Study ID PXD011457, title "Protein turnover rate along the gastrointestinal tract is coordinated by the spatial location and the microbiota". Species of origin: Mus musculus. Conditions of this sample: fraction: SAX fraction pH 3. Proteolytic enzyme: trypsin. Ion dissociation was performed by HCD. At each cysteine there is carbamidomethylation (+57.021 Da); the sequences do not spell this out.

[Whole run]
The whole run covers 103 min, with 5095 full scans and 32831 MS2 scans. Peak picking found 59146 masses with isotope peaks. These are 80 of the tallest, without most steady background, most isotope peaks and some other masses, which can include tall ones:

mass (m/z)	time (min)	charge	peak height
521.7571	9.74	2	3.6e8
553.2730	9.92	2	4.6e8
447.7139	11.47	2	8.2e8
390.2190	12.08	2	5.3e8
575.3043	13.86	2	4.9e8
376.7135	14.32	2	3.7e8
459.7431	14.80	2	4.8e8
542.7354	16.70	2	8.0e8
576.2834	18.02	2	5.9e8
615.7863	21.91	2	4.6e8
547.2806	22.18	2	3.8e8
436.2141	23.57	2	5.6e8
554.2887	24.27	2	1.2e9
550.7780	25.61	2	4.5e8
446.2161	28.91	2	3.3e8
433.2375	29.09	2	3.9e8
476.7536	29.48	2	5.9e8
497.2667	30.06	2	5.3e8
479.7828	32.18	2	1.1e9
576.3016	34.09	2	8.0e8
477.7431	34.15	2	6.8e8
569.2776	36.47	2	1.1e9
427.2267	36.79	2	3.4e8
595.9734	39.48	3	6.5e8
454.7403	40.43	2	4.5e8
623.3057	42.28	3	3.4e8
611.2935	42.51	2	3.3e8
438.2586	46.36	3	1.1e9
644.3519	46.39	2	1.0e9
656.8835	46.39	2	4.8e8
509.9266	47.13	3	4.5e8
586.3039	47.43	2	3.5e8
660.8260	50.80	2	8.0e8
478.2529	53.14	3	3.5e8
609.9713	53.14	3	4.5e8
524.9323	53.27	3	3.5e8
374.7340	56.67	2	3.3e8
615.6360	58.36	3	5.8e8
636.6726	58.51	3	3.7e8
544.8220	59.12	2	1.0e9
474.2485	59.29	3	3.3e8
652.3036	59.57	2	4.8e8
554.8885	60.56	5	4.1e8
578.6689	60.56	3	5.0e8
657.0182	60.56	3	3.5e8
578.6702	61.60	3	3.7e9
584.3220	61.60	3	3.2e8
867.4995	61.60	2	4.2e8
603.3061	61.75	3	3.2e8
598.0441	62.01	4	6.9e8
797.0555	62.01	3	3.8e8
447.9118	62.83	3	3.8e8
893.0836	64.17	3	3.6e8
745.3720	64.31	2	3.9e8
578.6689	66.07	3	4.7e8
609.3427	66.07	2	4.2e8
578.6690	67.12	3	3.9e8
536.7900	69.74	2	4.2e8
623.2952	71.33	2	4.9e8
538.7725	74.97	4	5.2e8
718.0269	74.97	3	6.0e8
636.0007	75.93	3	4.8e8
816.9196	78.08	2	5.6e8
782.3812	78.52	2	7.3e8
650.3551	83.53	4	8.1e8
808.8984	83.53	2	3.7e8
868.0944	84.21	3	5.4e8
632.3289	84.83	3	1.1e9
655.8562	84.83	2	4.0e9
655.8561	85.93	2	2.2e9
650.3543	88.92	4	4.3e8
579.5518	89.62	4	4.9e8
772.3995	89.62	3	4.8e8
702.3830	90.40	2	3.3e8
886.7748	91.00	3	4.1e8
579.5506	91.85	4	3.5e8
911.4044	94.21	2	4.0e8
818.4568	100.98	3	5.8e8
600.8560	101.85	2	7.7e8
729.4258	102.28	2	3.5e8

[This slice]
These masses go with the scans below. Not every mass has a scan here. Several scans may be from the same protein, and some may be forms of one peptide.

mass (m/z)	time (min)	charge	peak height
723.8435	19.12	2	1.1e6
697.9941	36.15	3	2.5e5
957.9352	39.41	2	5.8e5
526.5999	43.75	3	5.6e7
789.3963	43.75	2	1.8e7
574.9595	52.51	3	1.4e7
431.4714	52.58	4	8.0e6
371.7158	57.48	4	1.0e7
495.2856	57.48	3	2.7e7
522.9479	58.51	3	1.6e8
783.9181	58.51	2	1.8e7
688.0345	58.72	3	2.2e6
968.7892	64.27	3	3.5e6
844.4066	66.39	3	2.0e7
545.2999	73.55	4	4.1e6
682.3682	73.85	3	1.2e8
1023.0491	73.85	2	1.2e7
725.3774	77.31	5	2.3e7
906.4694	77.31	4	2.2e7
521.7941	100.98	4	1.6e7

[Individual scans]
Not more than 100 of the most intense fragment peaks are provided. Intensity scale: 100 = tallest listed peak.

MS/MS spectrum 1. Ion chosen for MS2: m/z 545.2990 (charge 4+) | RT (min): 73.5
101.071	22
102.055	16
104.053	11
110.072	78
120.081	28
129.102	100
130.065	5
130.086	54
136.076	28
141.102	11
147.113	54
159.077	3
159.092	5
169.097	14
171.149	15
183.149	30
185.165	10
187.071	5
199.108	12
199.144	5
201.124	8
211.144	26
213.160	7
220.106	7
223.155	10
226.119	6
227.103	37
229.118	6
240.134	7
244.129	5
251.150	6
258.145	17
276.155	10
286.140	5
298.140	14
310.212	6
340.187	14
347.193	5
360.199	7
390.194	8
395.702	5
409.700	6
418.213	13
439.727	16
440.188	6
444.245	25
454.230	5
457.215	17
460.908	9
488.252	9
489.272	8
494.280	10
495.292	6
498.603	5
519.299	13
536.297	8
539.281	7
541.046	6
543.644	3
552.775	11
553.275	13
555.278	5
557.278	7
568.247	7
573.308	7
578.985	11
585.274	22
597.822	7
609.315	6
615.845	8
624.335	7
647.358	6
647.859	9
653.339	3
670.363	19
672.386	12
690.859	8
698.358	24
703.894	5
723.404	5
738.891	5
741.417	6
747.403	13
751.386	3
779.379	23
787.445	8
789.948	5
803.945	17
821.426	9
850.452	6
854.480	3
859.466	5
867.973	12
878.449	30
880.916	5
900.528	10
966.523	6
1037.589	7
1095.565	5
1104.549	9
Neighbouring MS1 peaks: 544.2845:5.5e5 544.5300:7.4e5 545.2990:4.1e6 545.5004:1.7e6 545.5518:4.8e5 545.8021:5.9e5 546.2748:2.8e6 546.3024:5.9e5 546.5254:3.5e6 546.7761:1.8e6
Fragment assignments: 147.113 = y1 +K | 276.155 = y2 +E | 347.193 = y3 +A | 444.245 = y4 +P | 615.845 = y10++ | 672.386 = y11++ +I | 494.280 = y12+++ +H | 457.215 = b4 | 585.274 = b6 +GA | 698.358 = b7 +I | 418.213 = b8++ +H | 1095.565 = b10 +IF | 690.859 = b12++ +RE | 460.908 = b12+++ | 747.403 = b13++ +I | 498.603 = b13+++ | 803.945 = b14++ +I | 536.297 = b14+++ | 867.973 = b15++ +Q | 578.985 = b15+++ | 129.102 = y1-H2O | 130.086 = y1-NH3 | 258.145 = y2-H2O | 555.278 = y5-NH3 | 440.188 = b4-NH3 | 220.106 = b4-H2O++ | 568.247 = b6-NH3 | 409.700 = b8-NH3++ | 539.281 = b10-H2O++ | 738.891 = b13-NH3++ | 859.466 = b15-NH3++ | 101.071 = a1 | 557.278 = a6 | 670.363 = a7 | 541.046 = precursor-NH3++++ | 141.102 = internal PA-CO | 169.097 = internal PA | 223.155 = internal IH-CO | 226.119 = internal QP | 251.150 = internal IH | 298.140 = internal PAE | 102.055 = E immonium | 110.072 = H immonium | 120.081 = F immonium
Best hit: QGRN[+0.9840]GAIHIFREIIQPAEK (0.98)

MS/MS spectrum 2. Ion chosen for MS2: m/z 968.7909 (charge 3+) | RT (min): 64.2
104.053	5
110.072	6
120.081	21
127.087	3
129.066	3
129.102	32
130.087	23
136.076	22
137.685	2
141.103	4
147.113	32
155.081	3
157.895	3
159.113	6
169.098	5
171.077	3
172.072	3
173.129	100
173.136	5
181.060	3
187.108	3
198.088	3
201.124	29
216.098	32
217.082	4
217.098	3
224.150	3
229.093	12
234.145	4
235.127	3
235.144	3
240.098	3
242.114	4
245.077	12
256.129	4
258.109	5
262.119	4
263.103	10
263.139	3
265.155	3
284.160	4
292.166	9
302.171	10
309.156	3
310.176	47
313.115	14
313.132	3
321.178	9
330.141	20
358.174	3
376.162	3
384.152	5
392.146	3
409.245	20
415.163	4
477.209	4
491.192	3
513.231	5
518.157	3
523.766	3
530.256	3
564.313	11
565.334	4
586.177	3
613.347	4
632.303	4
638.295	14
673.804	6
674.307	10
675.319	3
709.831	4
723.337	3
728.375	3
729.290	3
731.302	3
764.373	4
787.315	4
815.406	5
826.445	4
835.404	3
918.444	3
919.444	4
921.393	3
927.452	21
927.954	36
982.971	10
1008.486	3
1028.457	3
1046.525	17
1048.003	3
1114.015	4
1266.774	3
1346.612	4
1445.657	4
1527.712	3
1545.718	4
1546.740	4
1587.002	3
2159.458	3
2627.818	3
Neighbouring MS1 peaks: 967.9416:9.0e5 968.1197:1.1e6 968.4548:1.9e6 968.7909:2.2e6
Fragment assignments: 147.113 = y1 +K | 310.176 = y2 +Y | 409.245 = y3 +V | 565.334 = y5 +GV | 826.445 = y8 +GGF | 764.373 = y15++ | 927.452 = y19++ | 201.124 = b2 +SI | 302.171 = b3 +T | 530.256 = b5 +NN | 921.393 = b8 +FDE | 129.102 = y1-H2O | 130.087 = y1-NH3 | 292.166 = y2-H2O | 918.444 = y19-H2O++ | 982.971 = y20-NH3++ | 284.160 = b3-H2O | 513.231 = b5-NH3 | 173.129 = a2 | 129.066 = internal AG | 141.103 = internal PA-CO | 169.098 = internal PA | 172.072 = internal GN | 198.088 = internal TN-H2O | 216.098 = internal TN | 217.082 = internal DE-CO | 229.093 = internal NN | 235.144 = internal VY-CO | 240.098 = internal EQ-H2O | 245.077 = internal DE | 256.129 = internal PAS | 258.109 = internal EQ | 262.119 = internal NF | 263.103 = internal FD | 263.139 = internal VY | 330.141 = internal TNN | 376.162 = internal NNF | 392.146 = internal FDE | 477.209 = internal TNNF | 491.192 = internal NNFD | 104.053 = M immonium | 120.081 = F immonium | 136.076 = Y immonium | 927.954 = y19++ 13C
Best hit: SITNNFDEQPASAGGNRMGEGGFGVVYK picked at isotope +2 (0.85)

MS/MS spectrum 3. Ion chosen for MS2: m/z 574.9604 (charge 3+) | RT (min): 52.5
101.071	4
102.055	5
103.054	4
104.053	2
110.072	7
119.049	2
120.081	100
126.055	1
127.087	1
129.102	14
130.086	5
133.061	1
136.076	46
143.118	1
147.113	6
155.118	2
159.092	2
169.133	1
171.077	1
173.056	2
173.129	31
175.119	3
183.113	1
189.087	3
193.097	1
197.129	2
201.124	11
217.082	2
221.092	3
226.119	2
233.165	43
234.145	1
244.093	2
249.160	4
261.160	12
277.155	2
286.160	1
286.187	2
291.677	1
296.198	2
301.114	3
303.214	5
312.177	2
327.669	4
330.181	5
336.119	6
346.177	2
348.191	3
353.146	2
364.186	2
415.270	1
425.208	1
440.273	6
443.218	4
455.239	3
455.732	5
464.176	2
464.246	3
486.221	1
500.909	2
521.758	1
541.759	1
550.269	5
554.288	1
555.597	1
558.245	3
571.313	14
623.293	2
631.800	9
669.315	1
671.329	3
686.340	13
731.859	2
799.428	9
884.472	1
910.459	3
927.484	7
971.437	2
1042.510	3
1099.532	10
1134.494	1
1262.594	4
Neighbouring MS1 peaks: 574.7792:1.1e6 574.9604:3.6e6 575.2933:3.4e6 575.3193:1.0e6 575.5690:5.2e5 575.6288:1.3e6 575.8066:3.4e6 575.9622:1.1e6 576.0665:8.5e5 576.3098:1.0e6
Fragment assignments: 147.113 = y1 +K | 303.214 = y2 +R | 440.273 = y3 +H | 571.313 = y4 +M | 286.160 = y4++ | 686.340 = y5 +D | 799.428 = y6 +L | 927.484 = y7 +Q | 464.246 = y7++ | 1042.510 = y8 +D | 521.758 = y8++ | 1099.532 = y9 +G | 550.269 = y9++ | 1262.594 = y10 +Y | 631.800 = y10++ | 731.859 = y12++ +SL | 261.160 = b2 +FL | 348.191 = b3 +S | 129.102 = y1-H2O | 130.086 = y1-NH3 | 286.187 = y2-NH3 | 554.288 = y4-NH3 | 669.315 = y5-NH3 | 910.459 = y7-NH3 | 455.239 = y7-H2O++ | 455.732 = y7-NH3++ | 541.759 = y9-NH3++ | 623.293 = y10-NH3++ | 330.181 = b3-H2O | 233.165 = a2 | 173.056 = internal GD | 173.129 = internal LS-CO | 183.113 = internal LS-H2O | 193.097 = internal YG-CO | 201.124 = internal LS | 221.092 = internal YG | 244.093 = internal DQ | 249.160 = internal LY-CO | 277.155 = internal LY | 301.114 = internal GDQ | 336.119 = internal YGD | 346.177 = internal SLY-H2O | 364.186 = internal SLY | 425.208 = internal MHR | 464.176 = internal YGDQ | 101.071 = Q immonium | 104.053 = M immonium | 110.072 = H immonium | 120.081 = F immonium | 136.076 = Y immonium
Best hit: FLSLYGDQLDMHRK (0.99)

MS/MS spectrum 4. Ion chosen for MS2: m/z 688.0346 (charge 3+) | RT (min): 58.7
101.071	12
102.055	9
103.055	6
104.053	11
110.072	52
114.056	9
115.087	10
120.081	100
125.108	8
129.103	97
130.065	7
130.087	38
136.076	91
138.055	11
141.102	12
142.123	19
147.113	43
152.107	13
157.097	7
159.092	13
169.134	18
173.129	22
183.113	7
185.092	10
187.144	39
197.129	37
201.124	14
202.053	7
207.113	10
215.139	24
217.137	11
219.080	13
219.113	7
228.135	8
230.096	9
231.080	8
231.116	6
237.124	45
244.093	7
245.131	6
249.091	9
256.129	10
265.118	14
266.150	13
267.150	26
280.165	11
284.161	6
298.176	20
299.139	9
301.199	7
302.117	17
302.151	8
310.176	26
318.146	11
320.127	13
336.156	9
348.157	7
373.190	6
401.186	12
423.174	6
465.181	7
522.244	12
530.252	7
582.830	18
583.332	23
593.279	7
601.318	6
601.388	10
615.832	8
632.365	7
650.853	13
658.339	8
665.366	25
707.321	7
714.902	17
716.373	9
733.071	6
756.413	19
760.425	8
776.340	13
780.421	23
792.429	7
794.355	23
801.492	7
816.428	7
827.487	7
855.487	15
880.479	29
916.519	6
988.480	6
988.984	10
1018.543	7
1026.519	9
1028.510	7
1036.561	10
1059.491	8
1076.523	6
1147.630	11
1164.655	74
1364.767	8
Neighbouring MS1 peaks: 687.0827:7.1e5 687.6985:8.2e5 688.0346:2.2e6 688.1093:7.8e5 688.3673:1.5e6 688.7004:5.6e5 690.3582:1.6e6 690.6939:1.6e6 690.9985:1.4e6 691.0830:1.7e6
Fragment assignments: 147.113 = y1 +K | 310.176 = y2 +Y | 665.366 = y5 +QQV | 1164.655 = y9 | 582.830 = y9++ | 632.365 = y10++ +V | 1364.767 = y11 +T | 756.413 = y12++ +M[+15.9949] | 215.139 = b2 +LT | 129.103 = y1-H2O | 130.087 = y1-NH3 | 1147.630 = y9-NH3 | 197.129 = b2-H2O | 298.176 = b3-H2O | 187.144 = a2 | 302.117 = internal AM[+15.9949]T-H2O | 318.146 = internal TYA-H2O | 320.127 = internal AM[+15.9949]T | 336.156 = internal TYA | 348.157 = internal M[+15.9949]TV | 101.071 = Q immonium | 104.053 = M immonium | 120.081 = F immonium | 136.076 = Y immonium | 583.332 = y9++ 13C
Best hit: LTTYAM[+15.9949]TVPFVRQQVYK picked at isotope +1 (0.99)

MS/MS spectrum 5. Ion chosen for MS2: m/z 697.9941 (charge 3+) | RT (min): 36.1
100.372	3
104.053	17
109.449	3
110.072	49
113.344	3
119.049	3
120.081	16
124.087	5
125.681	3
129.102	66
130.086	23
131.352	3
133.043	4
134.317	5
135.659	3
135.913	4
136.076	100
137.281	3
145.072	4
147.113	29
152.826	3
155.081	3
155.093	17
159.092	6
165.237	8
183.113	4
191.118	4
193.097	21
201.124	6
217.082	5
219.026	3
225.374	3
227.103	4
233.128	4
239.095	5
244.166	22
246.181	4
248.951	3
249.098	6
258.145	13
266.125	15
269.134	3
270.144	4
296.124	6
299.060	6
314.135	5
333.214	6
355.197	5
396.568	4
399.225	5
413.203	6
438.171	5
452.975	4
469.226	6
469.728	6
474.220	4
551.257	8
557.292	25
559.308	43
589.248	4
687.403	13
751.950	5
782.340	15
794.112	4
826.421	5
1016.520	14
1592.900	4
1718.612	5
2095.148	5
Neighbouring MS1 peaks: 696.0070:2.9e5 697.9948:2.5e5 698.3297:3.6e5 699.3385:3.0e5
Fragment assignments: 147.113 = y1 +K | 246.181 = y2 +V | 333.214 = y3 +S | 559.308 = y5 +PE | 687.403 = y6 +K | 1016.520 = y9 +DDV | 266.125 = b2 +HQ | 438.171 = b4 +GD | 551.257 = b5 +L | 782.340 = b8 +SSG | 129.102 = y1-H2O | 130.086 = y1-NH3 | 249.098 = b2-NH3 | 183.113 = internal LS-H2O | 201.124 = internal LS | 217.082 = internal ES | 227.103 = internal PE | 296.124 = internal PES-H2O | 314.135 = internal PES | 355.197 = internal KPE | 413.203 = internal PESV | 104.053 = M immonium | 110.072 = H immonium | 136.076 = Y immonium
Best hit: HQGDLSSGYMDDVKPESVK (0.99)

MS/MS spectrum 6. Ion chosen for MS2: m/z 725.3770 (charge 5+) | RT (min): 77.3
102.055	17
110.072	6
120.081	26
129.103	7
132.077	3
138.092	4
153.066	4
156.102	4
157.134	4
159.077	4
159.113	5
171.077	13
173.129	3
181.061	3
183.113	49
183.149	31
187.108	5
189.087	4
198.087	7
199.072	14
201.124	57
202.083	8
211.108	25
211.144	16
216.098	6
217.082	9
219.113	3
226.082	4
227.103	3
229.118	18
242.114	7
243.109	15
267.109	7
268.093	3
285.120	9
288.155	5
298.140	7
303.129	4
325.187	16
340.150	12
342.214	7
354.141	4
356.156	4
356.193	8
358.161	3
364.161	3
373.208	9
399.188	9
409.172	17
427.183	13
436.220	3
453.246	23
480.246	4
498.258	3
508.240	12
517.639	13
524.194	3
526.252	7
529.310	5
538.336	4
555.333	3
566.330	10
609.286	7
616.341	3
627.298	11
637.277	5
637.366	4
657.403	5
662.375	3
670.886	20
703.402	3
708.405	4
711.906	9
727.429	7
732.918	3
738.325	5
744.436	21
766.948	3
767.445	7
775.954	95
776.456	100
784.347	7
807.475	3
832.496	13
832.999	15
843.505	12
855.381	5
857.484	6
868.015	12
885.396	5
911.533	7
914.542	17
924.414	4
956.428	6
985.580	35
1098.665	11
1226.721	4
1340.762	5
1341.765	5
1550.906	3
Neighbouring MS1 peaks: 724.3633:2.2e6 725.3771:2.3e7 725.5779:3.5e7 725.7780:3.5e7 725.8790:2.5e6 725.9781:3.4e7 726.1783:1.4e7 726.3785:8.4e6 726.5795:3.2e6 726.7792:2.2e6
Fragment assignments: 373.208 = y3 +PEK | 187.108 = y3++ | 529.310 = y4 +R | 657.403 = y5 +K | 744.436 = y6 +S | 843.505 = y7 +V | 914.542 = y8 +A | 985.580 = y9 +A | 1098.665 = y10 +I | 1226.721 = y11 +Q | 1340.762 = y12 +N | 670.886 = y12++ | 727.429 = y13++ +I | 1550.906 = y14 +P | 775.954 = y14++ | 517.639 = y14+++ | 832.496 = y15++ +L | 555.333 = y15+++ | 868.015 = y16++ +A | 911.533 = y17++ +S | 229.118 = b2 +EV | 358.161 = b3 +E | 129.103 = y1-H2O | 662.375 = y12-NH3++ | 766.948 = y14-H2O++ | 767.445 = y14-NH3++ | 211.108 = b2-H2O | 340.150 = b3-H2O | 427.183 = b4-H2O | 526.252 = b5-H2O | 627.298 = b6-H2O | 102.055 = a1 | 201.124 = a2 | 159.077 = internal AS | 171.077 = internal TS-H2O | 183.149 = internal LP-CO | 189.087 = internal TS | 198.087 = internal NT-H2O | 199.072 = internal ES-H2O | 202.083 = internal SN | 211.144 = internal LP | 216.098 = internal NT | 217.082 = internal ES | 219.113 = internal FA | 227.103 = internal PE | 243.109 = internal NQ | 267.109 = internal EH | 285.120 = internal SNT-H2O | 288.155 = internal SVT | 303.129 = internal SNT | 325.187 = internal PIN | 356.193 = internal INQ | 364.161 = internal PEH | 453.246 = internal PINQ | 524.194 = internal PEHC | 566.330 = internal PINQI | 637.277 = internal PEHCI | 637.366 = internal PINQIA | 784.347 = internal PEHCIF | 110.072 = H immonium | 120.081 = F immonium | 776.456 = y14++ 13C | 832.999 = y15++ 13C | 1341.765 = y12 13C
Best hit: EVESVTPEHCIFASNTSALPINQIAAVSKRPEK (0.99)

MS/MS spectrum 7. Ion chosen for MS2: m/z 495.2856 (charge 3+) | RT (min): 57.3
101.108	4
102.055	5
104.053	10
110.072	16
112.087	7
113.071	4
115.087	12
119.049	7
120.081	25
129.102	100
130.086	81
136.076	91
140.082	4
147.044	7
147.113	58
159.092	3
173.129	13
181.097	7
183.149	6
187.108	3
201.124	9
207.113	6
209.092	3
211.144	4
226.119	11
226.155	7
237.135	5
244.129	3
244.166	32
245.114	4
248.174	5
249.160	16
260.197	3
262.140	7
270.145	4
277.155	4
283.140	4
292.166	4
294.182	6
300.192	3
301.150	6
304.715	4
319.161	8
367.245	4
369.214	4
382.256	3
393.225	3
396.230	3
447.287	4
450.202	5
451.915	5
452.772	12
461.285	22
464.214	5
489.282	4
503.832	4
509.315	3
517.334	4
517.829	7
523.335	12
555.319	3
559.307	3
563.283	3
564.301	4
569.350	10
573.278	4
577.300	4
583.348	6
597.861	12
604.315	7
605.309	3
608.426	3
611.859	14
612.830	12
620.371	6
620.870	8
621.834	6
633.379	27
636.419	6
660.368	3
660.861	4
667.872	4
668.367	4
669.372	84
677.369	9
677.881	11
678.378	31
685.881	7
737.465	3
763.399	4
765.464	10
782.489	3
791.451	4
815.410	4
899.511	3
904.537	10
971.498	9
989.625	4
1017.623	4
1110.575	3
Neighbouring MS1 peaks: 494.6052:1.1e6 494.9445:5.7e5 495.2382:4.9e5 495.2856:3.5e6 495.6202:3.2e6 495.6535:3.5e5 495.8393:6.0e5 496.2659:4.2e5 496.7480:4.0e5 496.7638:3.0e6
Fragment assignments: 147.113 = y1 +K | 262.140 = y2 +D | 319.161 = y3 +G | 450.202 = y4 +M | 563.283 = y5 +I | 559.307 = y10++ | 685.881 = y12++ +PR | 211.144 = b2 +LP | 367.245 = b3 +R | 523.335 = b5 +GV | 636.419 = b6 +L | 765.464 = b7 +E | 461.285 = b8++ +R | 517.829 = b9++ +I | 583.348 = b10++ +M | 611.859 = b11++ +G | 669.372 = b12++ +D | 129.102 = y1-H2O | 130.086 = y1-NH3 | 244.129 = y2-H2O | 245.114 = y2-NH3 | 301.150 = y3-H2O | 677.369 = y12-NH3++ | 904.537 = b8-NH3 | 452.772 = b8-NH3++ | 1017.623 = b9-NH3 | 509.315 = b9-NH3++ | 660.368 = b12-H2O++ | 660.861 = b12-NH3++ | 183.149 = a2 | 608.426 = a6 | 737.465 = a7 | 489.282 = precursor-H2O+++ | 101.108 = K immonium | 102.055 = E immonium | 104.053 = M immonium | 112.087 = R-NH3 immonium
Best hit: LPRGVLERIMGDK (0.99)

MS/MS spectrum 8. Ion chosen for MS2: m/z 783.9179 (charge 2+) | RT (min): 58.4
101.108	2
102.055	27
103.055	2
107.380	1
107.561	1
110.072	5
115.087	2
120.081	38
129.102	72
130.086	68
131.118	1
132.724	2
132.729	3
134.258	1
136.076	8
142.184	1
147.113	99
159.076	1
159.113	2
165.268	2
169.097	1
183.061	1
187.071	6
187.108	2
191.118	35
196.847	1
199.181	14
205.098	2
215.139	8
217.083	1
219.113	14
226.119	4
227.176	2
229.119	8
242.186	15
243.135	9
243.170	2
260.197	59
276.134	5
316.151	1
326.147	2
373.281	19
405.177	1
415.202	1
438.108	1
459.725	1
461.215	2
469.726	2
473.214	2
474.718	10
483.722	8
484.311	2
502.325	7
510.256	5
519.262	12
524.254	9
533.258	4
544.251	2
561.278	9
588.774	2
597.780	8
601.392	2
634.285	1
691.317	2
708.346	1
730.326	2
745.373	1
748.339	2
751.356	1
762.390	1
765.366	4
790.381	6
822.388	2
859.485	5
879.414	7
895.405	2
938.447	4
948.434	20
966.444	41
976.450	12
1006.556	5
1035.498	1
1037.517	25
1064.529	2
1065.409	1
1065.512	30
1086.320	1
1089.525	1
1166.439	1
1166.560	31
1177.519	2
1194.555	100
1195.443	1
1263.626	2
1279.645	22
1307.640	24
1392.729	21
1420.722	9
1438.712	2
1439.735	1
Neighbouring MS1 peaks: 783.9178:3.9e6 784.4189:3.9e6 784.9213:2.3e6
Fragment assignments: 147.113 = y1 +K | 260.197 = y2 +L | 373.281 = y3 +L | 502.325 = y4 +E | 601.392 = y5 +V | 859.485 = y9 | 1006.556 = y10 +F | 219.113 = b2 +AF | 276.134 = b3 +G | 405.177 = b4 +E | 561.278 = b5 +R | 708.346 = b6 +F | 765.366 = b7 +G | 822.388 = b8 +G | 879.414 = b9 +G | 966.444 = b10 +S | 483.722 = b10++ | 1065.512 = b11 +V | 533.258 = b11++ | 1194.555 = b12 +E | 597.780 = b12++ | 1307.640 = b13 +L | 1420.722 = b14 +L | 129.102 = y1-H2O | 130.086 = y1-NH3 | 242.186 = y2-H2O | 243.170 = y2-NH3 | 484.311 = y4-H2O | 544.251 = b5-NH3 | 691.317 = b6-NH3 | 748.339 = b7-NH3 | 948.434 = b10-H2O | 474.718 = b10-H2O++ | 524.254 = b11-H2O++ | 1177.519 = b12-NH3 | 588.774 = b12-H2O++ | 191.118 = a2 | 938.447 = a10 | 1037.517 = a11 | 1166.560 = a12 | 1279.645 = a13 | 1392.729 = a14 | 159.076 = internal GE-CO | 159.113 = internal SV-CO | 169.097 = internal SV-H2O | 187.071 = internal GE | 187.108 = internal SV | 199.181 = internal LL-CO | 205.098 = internal FG | 215.139 = internal EL-CO | 227.176 = internal LL | 229.119 = internal VE | 243.135 = internal EL | 316.151 = internal SVE | 101.108 = K immonium | 102.055 = E immonium | 120.081 = F immonium
Best hit: AFGERFGGGSVELLK (0.99)

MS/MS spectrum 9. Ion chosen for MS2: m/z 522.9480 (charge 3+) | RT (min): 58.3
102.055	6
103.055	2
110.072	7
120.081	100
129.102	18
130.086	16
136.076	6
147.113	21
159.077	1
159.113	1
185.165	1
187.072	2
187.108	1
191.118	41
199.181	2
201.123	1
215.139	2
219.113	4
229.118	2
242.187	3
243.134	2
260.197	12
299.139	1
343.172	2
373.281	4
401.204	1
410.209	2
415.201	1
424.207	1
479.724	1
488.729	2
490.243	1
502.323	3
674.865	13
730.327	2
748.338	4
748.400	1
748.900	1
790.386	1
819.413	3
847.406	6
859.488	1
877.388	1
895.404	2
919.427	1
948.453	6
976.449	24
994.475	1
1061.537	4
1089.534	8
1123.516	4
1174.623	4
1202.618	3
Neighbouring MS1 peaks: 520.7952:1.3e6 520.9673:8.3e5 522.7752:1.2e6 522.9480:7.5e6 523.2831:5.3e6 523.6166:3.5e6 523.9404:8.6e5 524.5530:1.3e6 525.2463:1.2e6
The same neutral mass as scan 8, at another charge and at about the same time. The peaks in common include scan 8's b2, y1, y2, y3, y4 and y9.
Fragment assignments: 147.113 = y1 +K | 260.197 = y2 +L | 373.281 = y3 +L | 502.323 = y4 +E | 859.488 = y9 | 674.865 = y13++ | 748.400 = y14++ +F | 219.113 = b2 +AF | 129.102 = y1-H2O | 130.086 = y1-NH3 | 242.187 = y2-H2O | 748.338 = b7-NH3 | 191.118 = a2 | 159.077 = internal GE-CO | 159.113 = internal SV-CO | 187.072 = internal GE | 187.108 = internal SV | 201.123 = internal VE-CO | 215.139 = internal EL-CO | 229.118 = internal VE | 243.134 = internal EL | 343.172 = internal GER | 490.243 = internal FGER | 102.055 = E immonium | 120.081 = F immonium | 748.900 = y14++ 13C
Best hit: AFGERFGGGSVELLK (0.99)

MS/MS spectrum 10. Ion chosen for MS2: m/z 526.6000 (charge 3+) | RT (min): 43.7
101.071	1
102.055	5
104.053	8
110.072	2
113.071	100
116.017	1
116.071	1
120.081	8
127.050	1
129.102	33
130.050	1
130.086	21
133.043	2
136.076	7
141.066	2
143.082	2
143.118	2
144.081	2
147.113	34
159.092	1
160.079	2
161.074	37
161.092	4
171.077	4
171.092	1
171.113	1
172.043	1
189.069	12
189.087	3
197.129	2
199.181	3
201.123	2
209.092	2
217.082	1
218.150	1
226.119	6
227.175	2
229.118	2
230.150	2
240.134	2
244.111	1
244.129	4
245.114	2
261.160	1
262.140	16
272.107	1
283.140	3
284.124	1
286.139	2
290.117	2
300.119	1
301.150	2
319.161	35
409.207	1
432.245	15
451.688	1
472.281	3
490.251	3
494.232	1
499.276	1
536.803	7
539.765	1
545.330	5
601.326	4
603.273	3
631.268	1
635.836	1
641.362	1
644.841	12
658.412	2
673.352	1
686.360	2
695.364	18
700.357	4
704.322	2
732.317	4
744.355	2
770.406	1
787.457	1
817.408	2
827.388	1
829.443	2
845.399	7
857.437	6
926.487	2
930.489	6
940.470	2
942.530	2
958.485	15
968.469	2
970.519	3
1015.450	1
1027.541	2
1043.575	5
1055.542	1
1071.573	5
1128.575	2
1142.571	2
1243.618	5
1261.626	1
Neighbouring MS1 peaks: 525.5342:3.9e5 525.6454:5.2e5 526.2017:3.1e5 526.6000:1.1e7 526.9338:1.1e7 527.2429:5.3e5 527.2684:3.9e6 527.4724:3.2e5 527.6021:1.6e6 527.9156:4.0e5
Fragment assignments: 147.113 = y1 +K | 262.140 = y2 +D | 319.161 = y3 +G | 432.245 = y4 +I | 545.330 = y5 +L | 658.412 = y6 +L | 787.457 = y7 +E | 472.281 = y8++ +R | 536.803 = y9++ +E | 601.326 = y10++ +E | 644.841 = y11++ +S | 695.364 = y12++ +T | 189.069 = b2 +GM | 290.117 = b3 +T | 129.102 = y1-H2O | 130.086 = y1-NH3 | 244.129 = y2-H2O | 245.114 = y2-NH3 | 301.150 = y3-H2O | 635.836 = y11-H2O++ | 686.360 = y12-H2O++ | 272.107 = b3-H2O | 451.688 = b8-H2O++ | 1015.450 = b9-H2O | 161.074 = a2 | 143.118 = internal IG-CO | 161.092 = internal TS-CO | 171.077 = internal TS-H2O | 171.113 = internal IG | 189.087 = internal TS | 199.181 = internal LL-CO | 217.082 = internal SE | 227.175 = internal LL | 286.139 = internal IGD | 102.055 = E immonium | 104.053 = M immonium
Best hit: GMTSEERELLIGDK (0.99)

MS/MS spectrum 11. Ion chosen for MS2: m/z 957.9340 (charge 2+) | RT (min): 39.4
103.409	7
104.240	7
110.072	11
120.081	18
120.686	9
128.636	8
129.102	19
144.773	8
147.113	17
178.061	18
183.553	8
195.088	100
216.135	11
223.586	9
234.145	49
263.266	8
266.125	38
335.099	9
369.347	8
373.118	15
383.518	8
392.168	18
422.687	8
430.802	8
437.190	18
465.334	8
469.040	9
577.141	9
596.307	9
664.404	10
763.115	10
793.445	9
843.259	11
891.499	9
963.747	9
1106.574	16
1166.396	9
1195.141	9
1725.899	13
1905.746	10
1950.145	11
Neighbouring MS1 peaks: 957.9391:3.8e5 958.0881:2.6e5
Fragment assignments: 147.113 = y1 +K | 234.145 = y2 +S | 664.404 = y6 | 793.445 = y7 +E | 1106.574 = y10 +PTD | 195.088 = b2 +GH | 266.125 = b3 +A | 437.190 = b5 +GN | 129.102 = y1-H2O | 216.135 = y2-H2O | 373.118 = internal PCD | 110.072 = H immonium | 120.081 = F immonium
Best hit: GHAGNPCDPTDEGIFISK (0.90)

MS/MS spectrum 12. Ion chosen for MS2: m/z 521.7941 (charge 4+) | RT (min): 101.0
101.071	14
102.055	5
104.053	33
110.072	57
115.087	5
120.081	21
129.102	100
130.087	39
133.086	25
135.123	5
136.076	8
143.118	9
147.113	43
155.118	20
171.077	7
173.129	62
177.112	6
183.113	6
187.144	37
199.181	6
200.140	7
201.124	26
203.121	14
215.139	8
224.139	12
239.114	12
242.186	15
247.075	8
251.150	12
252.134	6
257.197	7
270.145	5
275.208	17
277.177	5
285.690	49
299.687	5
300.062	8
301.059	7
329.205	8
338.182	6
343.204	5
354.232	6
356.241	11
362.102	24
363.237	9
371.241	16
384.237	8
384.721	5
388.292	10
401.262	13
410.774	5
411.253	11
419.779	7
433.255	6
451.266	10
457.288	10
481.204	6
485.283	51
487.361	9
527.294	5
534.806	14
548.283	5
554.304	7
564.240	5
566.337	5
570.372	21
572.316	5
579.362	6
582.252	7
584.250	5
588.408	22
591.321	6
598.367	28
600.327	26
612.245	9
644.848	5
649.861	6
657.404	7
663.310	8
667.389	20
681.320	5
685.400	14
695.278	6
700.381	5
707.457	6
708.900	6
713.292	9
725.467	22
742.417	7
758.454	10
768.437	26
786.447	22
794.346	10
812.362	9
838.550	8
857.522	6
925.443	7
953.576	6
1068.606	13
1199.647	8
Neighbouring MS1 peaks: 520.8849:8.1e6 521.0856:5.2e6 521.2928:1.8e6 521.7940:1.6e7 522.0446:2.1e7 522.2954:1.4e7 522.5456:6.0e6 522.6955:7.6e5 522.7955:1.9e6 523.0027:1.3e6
Fragment assignments: 147.113 = y1 +K | 275.208 = y2 +K | 388.292 = y3 +L | 487.361 = y4 +V | 588.408 = y5 +T | 725.467 = y6 +H | 363.237 = y6++ | 838.550 = y7 +I | 419.779 = y7++ | 953.576 = y8 +D | 1068.606 = y9 +D | 534.806 = y9++ | 1199.647 = y10 +M | 600.327 = y10++ | 649.861 = y11++ +V | 700.381 = y12++ +T | 215.139 = b2 +TL | 371.241 = b3 +R | 485.283 = b4 +N | 598.367 = b5 +L | 299.687 = b5++ | 685.400 = b6 +S | 343.204 = b6++ | 786.447 = b7 +T | 129.102 = y1-H2O | 130.087 = y1-NH3 | 257.197 = y2-H2O | 707.457 = y6-H2O | 354.232 = y6-H2O++ | 410.774 = y7-H2O++ | 591.321 = y10-H2O++ | 667.389 = b6-H2O | 768.437 = b7-H2O | 384.721 = b7-H2O++ | 187.144 = a2 | 457.288 = a4 | 570.372 = a5 | 657.404 = a6 | 758.454 = a7 | 173.129 = internal LS-CO | 183.113 = internal LS-H2O | 201.124 = internal LS | 239.114 = internal HT | 242.186 = internal LK | 247.075 = internal MD | 251.150 = internal IH | 338.182 = internal HTV | 362.102 = internal MDD | 384.237 = internal LRN | 451.266 = internal IHTV | 481.204 = internal DDIH | 104.053 = M immonium | 110.072 = H immonium
Best hit: TLRNLSTVMDDIHTVLKK (0.99)

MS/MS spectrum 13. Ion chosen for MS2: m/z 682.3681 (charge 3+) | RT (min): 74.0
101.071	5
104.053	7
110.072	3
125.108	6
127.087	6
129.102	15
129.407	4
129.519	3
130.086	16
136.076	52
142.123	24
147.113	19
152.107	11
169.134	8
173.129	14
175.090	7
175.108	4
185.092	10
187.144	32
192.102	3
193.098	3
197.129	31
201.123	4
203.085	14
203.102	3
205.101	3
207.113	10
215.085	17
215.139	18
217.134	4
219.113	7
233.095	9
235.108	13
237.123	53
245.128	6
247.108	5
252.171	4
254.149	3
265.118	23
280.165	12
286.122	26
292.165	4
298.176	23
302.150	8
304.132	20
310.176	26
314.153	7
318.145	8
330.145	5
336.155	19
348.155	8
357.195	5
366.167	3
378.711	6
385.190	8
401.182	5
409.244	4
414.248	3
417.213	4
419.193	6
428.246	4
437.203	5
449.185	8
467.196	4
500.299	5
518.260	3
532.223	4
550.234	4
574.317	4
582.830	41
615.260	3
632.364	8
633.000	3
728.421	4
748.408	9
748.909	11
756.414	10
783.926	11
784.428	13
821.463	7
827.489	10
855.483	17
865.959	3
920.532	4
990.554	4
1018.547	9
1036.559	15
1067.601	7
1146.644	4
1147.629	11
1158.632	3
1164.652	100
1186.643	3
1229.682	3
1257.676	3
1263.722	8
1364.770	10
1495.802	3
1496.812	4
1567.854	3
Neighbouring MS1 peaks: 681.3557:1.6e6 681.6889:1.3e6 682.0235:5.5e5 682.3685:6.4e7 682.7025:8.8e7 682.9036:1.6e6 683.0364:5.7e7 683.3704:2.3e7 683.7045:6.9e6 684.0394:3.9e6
Fragment assignments: 147.113 = y1 +K | 310.176 = y2 +Y | 409.244 = y3 +V | 821.463 = y6 +RQQ | 920.532 = y7 +V | 1067.601 = y8 +F | 1164.652 = y9 +P | 582.830 = y9++ | 1263.722 = y10 +V | 632.364 = y10++ | 1364.770 = y11 +T | 1495.802 = y12 +M | 748.408 = y12++ | 783.926 = y13++ +A | 215.139 = b2 +LT | 129.102 = y1-H2O | 130.086 = y1-NH3 | 292.165 = y2-H2O | 1147.629 = y9-NH3 | 574.317 = y9-NH3++ | 197.129 = b2-H2O | 298.176 = b3-H2O | 187.144 = a2 | 173.129 = internal TV-CO | 175.090 = internal AM-CO | 175.108 = internal TT-CO | 185.092 = internal TT-H2O | 201.123 = internal TV | 203.085 = internal AM | 203.102 = internal TT | 205.101 = internal MT-CO | 207.113 = internal YA-CO | 215.085 = internal MT-H2O | 217.134 = internal PF-CO | 233.095 = internal MT | 235.108 = internal YA | 237.123 = internal TY-CO | 245.128 = internal PF | 247.108 = internal TY-H2O | 265.118 = internal TY | 286.122 = internal AMT-H2O | 304.132 = internal AMT | 318.145 = internal TYA-H2O | 336.155 = internal TYA | 348.155 = internal TTY-H2O | 366.167 = internal TTY | 437.203 = internal TTYA | 467.196 = internal TYAM | 500.299 = internal PFVR | 756.414 = internal PFVRQQ | 101.071 = Q immonium | 104.053 = M immonium | 136.076 = Y immonium | 748.909 = y12++ 13C | 784.428 = y13++ 13C | 1496.812 = y12 13C
Best hit: LTTYAMTVPFVRQQVYK (0.99)

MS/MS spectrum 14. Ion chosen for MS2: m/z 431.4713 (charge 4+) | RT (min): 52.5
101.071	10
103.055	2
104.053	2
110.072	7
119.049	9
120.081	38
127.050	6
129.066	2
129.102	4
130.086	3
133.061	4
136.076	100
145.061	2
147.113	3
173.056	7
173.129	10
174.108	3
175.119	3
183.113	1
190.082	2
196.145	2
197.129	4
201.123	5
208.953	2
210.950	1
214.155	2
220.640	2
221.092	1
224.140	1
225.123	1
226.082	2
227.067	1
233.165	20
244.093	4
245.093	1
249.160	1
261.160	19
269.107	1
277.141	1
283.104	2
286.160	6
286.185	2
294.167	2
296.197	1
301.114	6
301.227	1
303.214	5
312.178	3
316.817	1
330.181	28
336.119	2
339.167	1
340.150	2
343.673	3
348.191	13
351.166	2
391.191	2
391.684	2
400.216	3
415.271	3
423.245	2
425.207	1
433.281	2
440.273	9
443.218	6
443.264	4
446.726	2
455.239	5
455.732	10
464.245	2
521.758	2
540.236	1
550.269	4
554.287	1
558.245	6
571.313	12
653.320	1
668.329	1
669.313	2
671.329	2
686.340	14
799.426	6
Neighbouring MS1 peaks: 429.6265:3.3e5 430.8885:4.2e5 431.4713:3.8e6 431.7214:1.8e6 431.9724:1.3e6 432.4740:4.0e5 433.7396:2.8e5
The same neutral mass as scan 3, at another charge and at about the same time. The peaks in common include that scan's y3, y4, y4++, y5, y6, y7++, y8++ and y9++.
Fragment assignments: 147.113 = y1 +K | 303.214 = y2 +R | 440.273 = y3 +H | 220.640 = y3++ | 571.313 = y4 +M | 286.160 = y4++ | 686.340 = y5 +D | 343.673 = y5++ | 799.426 = y6 +L | 400.216 = y6++ | 464.245 = y7++ +Q | 521.758 = y8++ +D | 550.269 = y9++ +G | 261.160 = b2 +FL | 348.191 = b3 +S | 129.102 = y1-H2O | 130.086 = y1-NH3 | 286.185 = y2-NH3 | 423.245 = y3-NH3 | 554.287 = y4-NH3 | 668.329 = y5-H2O | 669.313 = y5-NH3 | 455.239 = y7-H2O++ | 455.732 = y7-NH3++ | 330.181 = b3-H2O | 443.264 = b4-H2O | 233.165 = a2 | 145.061 = internal GD-CO | 173.056 = internal GD | 173.129 = internal LS-CO | 183.113 = internal LS-H2O | 201.123 = internal LS | 221.092 = internal YG | 244.093 = internal DQ | 269.107 = internal MH | 294.167 = internal HR | 301.114 = internal GDQ | 336.119 = internal YGD | 425.207 = internal MHR | 540.236 = internal DMHR | 101.071 = Q immonium | 104.053 = M immonium | 110.072 = H immonium | 120.081 = F immonium | 136.076 = Y immonium
Best hit: FLSLYGDQLDMHRK (0.99)

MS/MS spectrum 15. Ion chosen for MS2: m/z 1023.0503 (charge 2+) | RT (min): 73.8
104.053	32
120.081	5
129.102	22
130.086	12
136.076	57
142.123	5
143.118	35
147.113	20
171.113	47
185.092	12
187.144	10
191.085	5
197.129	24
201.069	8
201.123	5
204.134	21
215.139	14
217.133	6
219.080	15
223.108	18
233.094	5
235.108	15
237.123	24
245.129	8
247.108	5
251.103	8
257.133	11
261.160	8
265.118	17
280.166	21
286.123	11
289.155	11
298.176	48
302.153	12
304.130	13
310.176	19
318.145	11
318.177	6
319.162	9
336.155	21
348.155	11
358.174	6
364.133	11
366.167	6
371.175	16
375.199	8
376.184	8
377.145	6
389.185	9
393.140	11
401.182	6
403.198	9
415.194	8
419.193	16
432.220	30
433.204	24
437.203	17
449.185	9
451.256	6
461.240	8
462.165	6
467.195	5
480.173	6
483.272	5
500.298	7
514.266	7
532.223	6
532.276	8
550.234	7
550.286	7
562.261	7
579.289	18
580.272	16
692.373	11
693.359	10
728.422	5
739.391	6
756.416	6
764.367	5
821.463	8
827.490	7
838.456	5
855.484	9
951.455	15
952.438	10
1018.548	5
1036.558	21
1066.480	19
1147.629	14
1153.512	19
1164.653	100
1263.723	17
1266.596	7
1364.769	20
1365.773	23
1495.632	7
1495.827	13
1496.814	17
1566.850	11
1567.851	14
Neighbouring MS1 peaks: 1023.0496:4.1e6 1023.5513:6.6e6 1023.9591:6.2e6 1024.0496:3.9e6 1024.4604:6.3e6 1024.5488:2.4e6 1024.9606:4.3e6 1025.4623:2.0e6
Same neutral mass as scan 13, at another charge and at about the same time. Shared peaks include scan 13's b2, y1, y2, y6, y9, y10 and y11.
Fragment assignments: 147.113 = y1 +K | 310.176 = y2 +Y | 821.463 = y6 | 1164.653 = y9 +PFV | 1263.723 = y10 +V | 1364.769 = y11 +T | 1566.850 = y13 +AM | 215.139 = b2 +LT | 550.286 = b5 +TYA | 129.102 = y1-H2O | 130.086 = y1-NH3 | 1147.629 = y9-NH3 | 197.129 = b2-H2O | 298.176 = b3-H2O | 461.240 = b4-H2O | 532.276 = b5-H2O | 764.367 = b7-H2O | 187.144 = a2 | 318.145 = internal TYA-H2O | 336.155 = internal TYA | 348.155 = internal TTY-H2O | 366.167 = internal TTY | 403.198 = internal AMTV | 437.203 = internal TTYA | 467.195 = internal TYAM | 500.298 = internal PFVR | 756.416 = internal PFVRQQ | 104.053 = M immonium | 120.081 = F immonium | 136.076 = Y immonium | 1365.773 = y11 13C | 1567.851 = y13 13C
Best hit: LTTYAMTVPFVRQQVYK (0.99)

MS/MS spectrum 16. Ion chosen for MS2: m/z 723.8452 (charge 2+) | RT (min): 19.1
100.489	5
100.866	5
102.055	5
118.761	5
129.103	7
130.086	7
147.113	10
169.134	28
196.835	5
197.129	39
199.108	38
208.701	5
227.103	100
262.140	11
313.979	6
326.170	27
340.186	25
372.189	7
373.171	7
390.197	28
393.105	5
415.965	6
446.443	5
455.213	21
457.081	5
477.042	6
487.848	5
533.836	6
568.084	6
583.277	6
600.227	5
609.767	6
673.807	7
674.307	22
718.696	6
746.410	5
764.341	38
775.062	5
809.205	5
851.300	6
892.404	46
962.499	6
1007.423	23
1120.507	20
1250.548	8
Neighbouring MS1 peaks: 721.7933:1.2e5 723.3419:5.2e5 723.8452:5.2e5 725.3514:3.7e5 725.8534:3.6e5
Fragment assignments: 147.113 = y1 +K | 262.140 = y2 +D | 390.197 = y3 +Q | 764.341 = y7 | 892.404 = y9 +GA | 1007.423 = y10 +D | 1120.507 = y11 +L | 673.807 = y13++ +PE | 197.129 = b2 +VP | 326.170 = b3 +E | 129.103 = y1-H2O | 130.086 = y1-NH3 | 372.189 = y3-H2O | 373.171 = y3-NH3 | 169.134 = a2 | 199.108 = internal PE-CO | 227.103 = internal PE | 340.186 = internal PEL | 455.213 = internal PELD | 102.055 = E immonium | 674.307 = y13++ 13C
Best hit: VPELDGAGSTEQDK picked at isotope +1 (0.99)

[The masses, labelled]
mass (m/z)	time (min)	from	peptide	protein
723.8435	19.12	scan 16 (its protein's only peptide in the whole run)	VPELDGAGSTEQDK picked at isotope +1	Ralgapa2 (rests on one peptide)
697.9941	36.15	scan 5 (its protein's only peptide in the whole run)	HQGDLSSGYMDDVKPESVK	Trafd1 (rests on one peptide)
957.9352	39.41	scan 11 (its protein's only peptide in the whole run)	GHAGNPCDPTDEGIFISK	Scrib (rests on one peptide)
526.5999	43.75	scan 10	GMTSEERELLIGDK	Postn
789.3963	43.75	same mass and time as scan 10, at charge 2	GMTSEERELLIGDK	Postn
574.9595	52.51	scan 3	FLSLYGDQLDMHRK	Isoc1
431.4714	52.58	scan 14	FLSLYGDQLDMHRK	Isoc1
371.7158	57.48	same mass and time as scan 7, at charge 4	LPRGVLERIMGDK	Postn
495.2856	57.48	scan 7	LPRGVLERIMGDK	Postn
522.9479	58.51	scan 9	AFGERFGGGSVELLK	Hadha
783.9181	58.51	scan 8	AFGERFGGGSVELLK	Hadha
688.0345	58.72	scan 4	LTTYAM[+15.9949]TVPFVRQQVYK picked at isotope +1	Hadha
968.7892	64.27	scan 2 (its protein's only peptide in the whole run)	SITNNFDEQPASAGGNRMGEGGFGVVYK picked at isotope +2	Irak4 (rests on one peptide)
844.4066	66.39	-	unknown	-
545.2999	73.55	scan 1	QGRN[+0.9840]GAIHIFREIIQPAEK	Postn
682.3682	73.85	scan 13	LTTYAMTVPFVRQQVYK	Hadha
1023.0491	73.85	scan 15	LTTYAMTVPFVRQQVYK	Hadha
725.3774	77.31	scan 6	EVESVTPEHCIFASNTSALPINQIAAVSKRPEK	Hadha
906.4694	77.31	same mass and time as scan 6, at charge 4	EVESVTPEHCIFASNTSALPINQIAAVSKRPEK	Hadha
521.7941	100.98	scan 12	TLRNLSTVMDDIHTVLKK	Ccar1

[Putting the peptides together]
- Scans 1, 7 and 10: 3 peptides of Periostin (Postn, Q62009). These scans cover residues 284-296, 481-499 and 545-558 of its 838 residues.
- Scans 4, 6, 8, 9, 13 and 15: 3 peptides of Trifunctional enzyme subunit alpha, mitochondrial (Hadha, Q8BMS1). These scans cover residues 268-284, 461-493 and 606-620 of its 763 residues.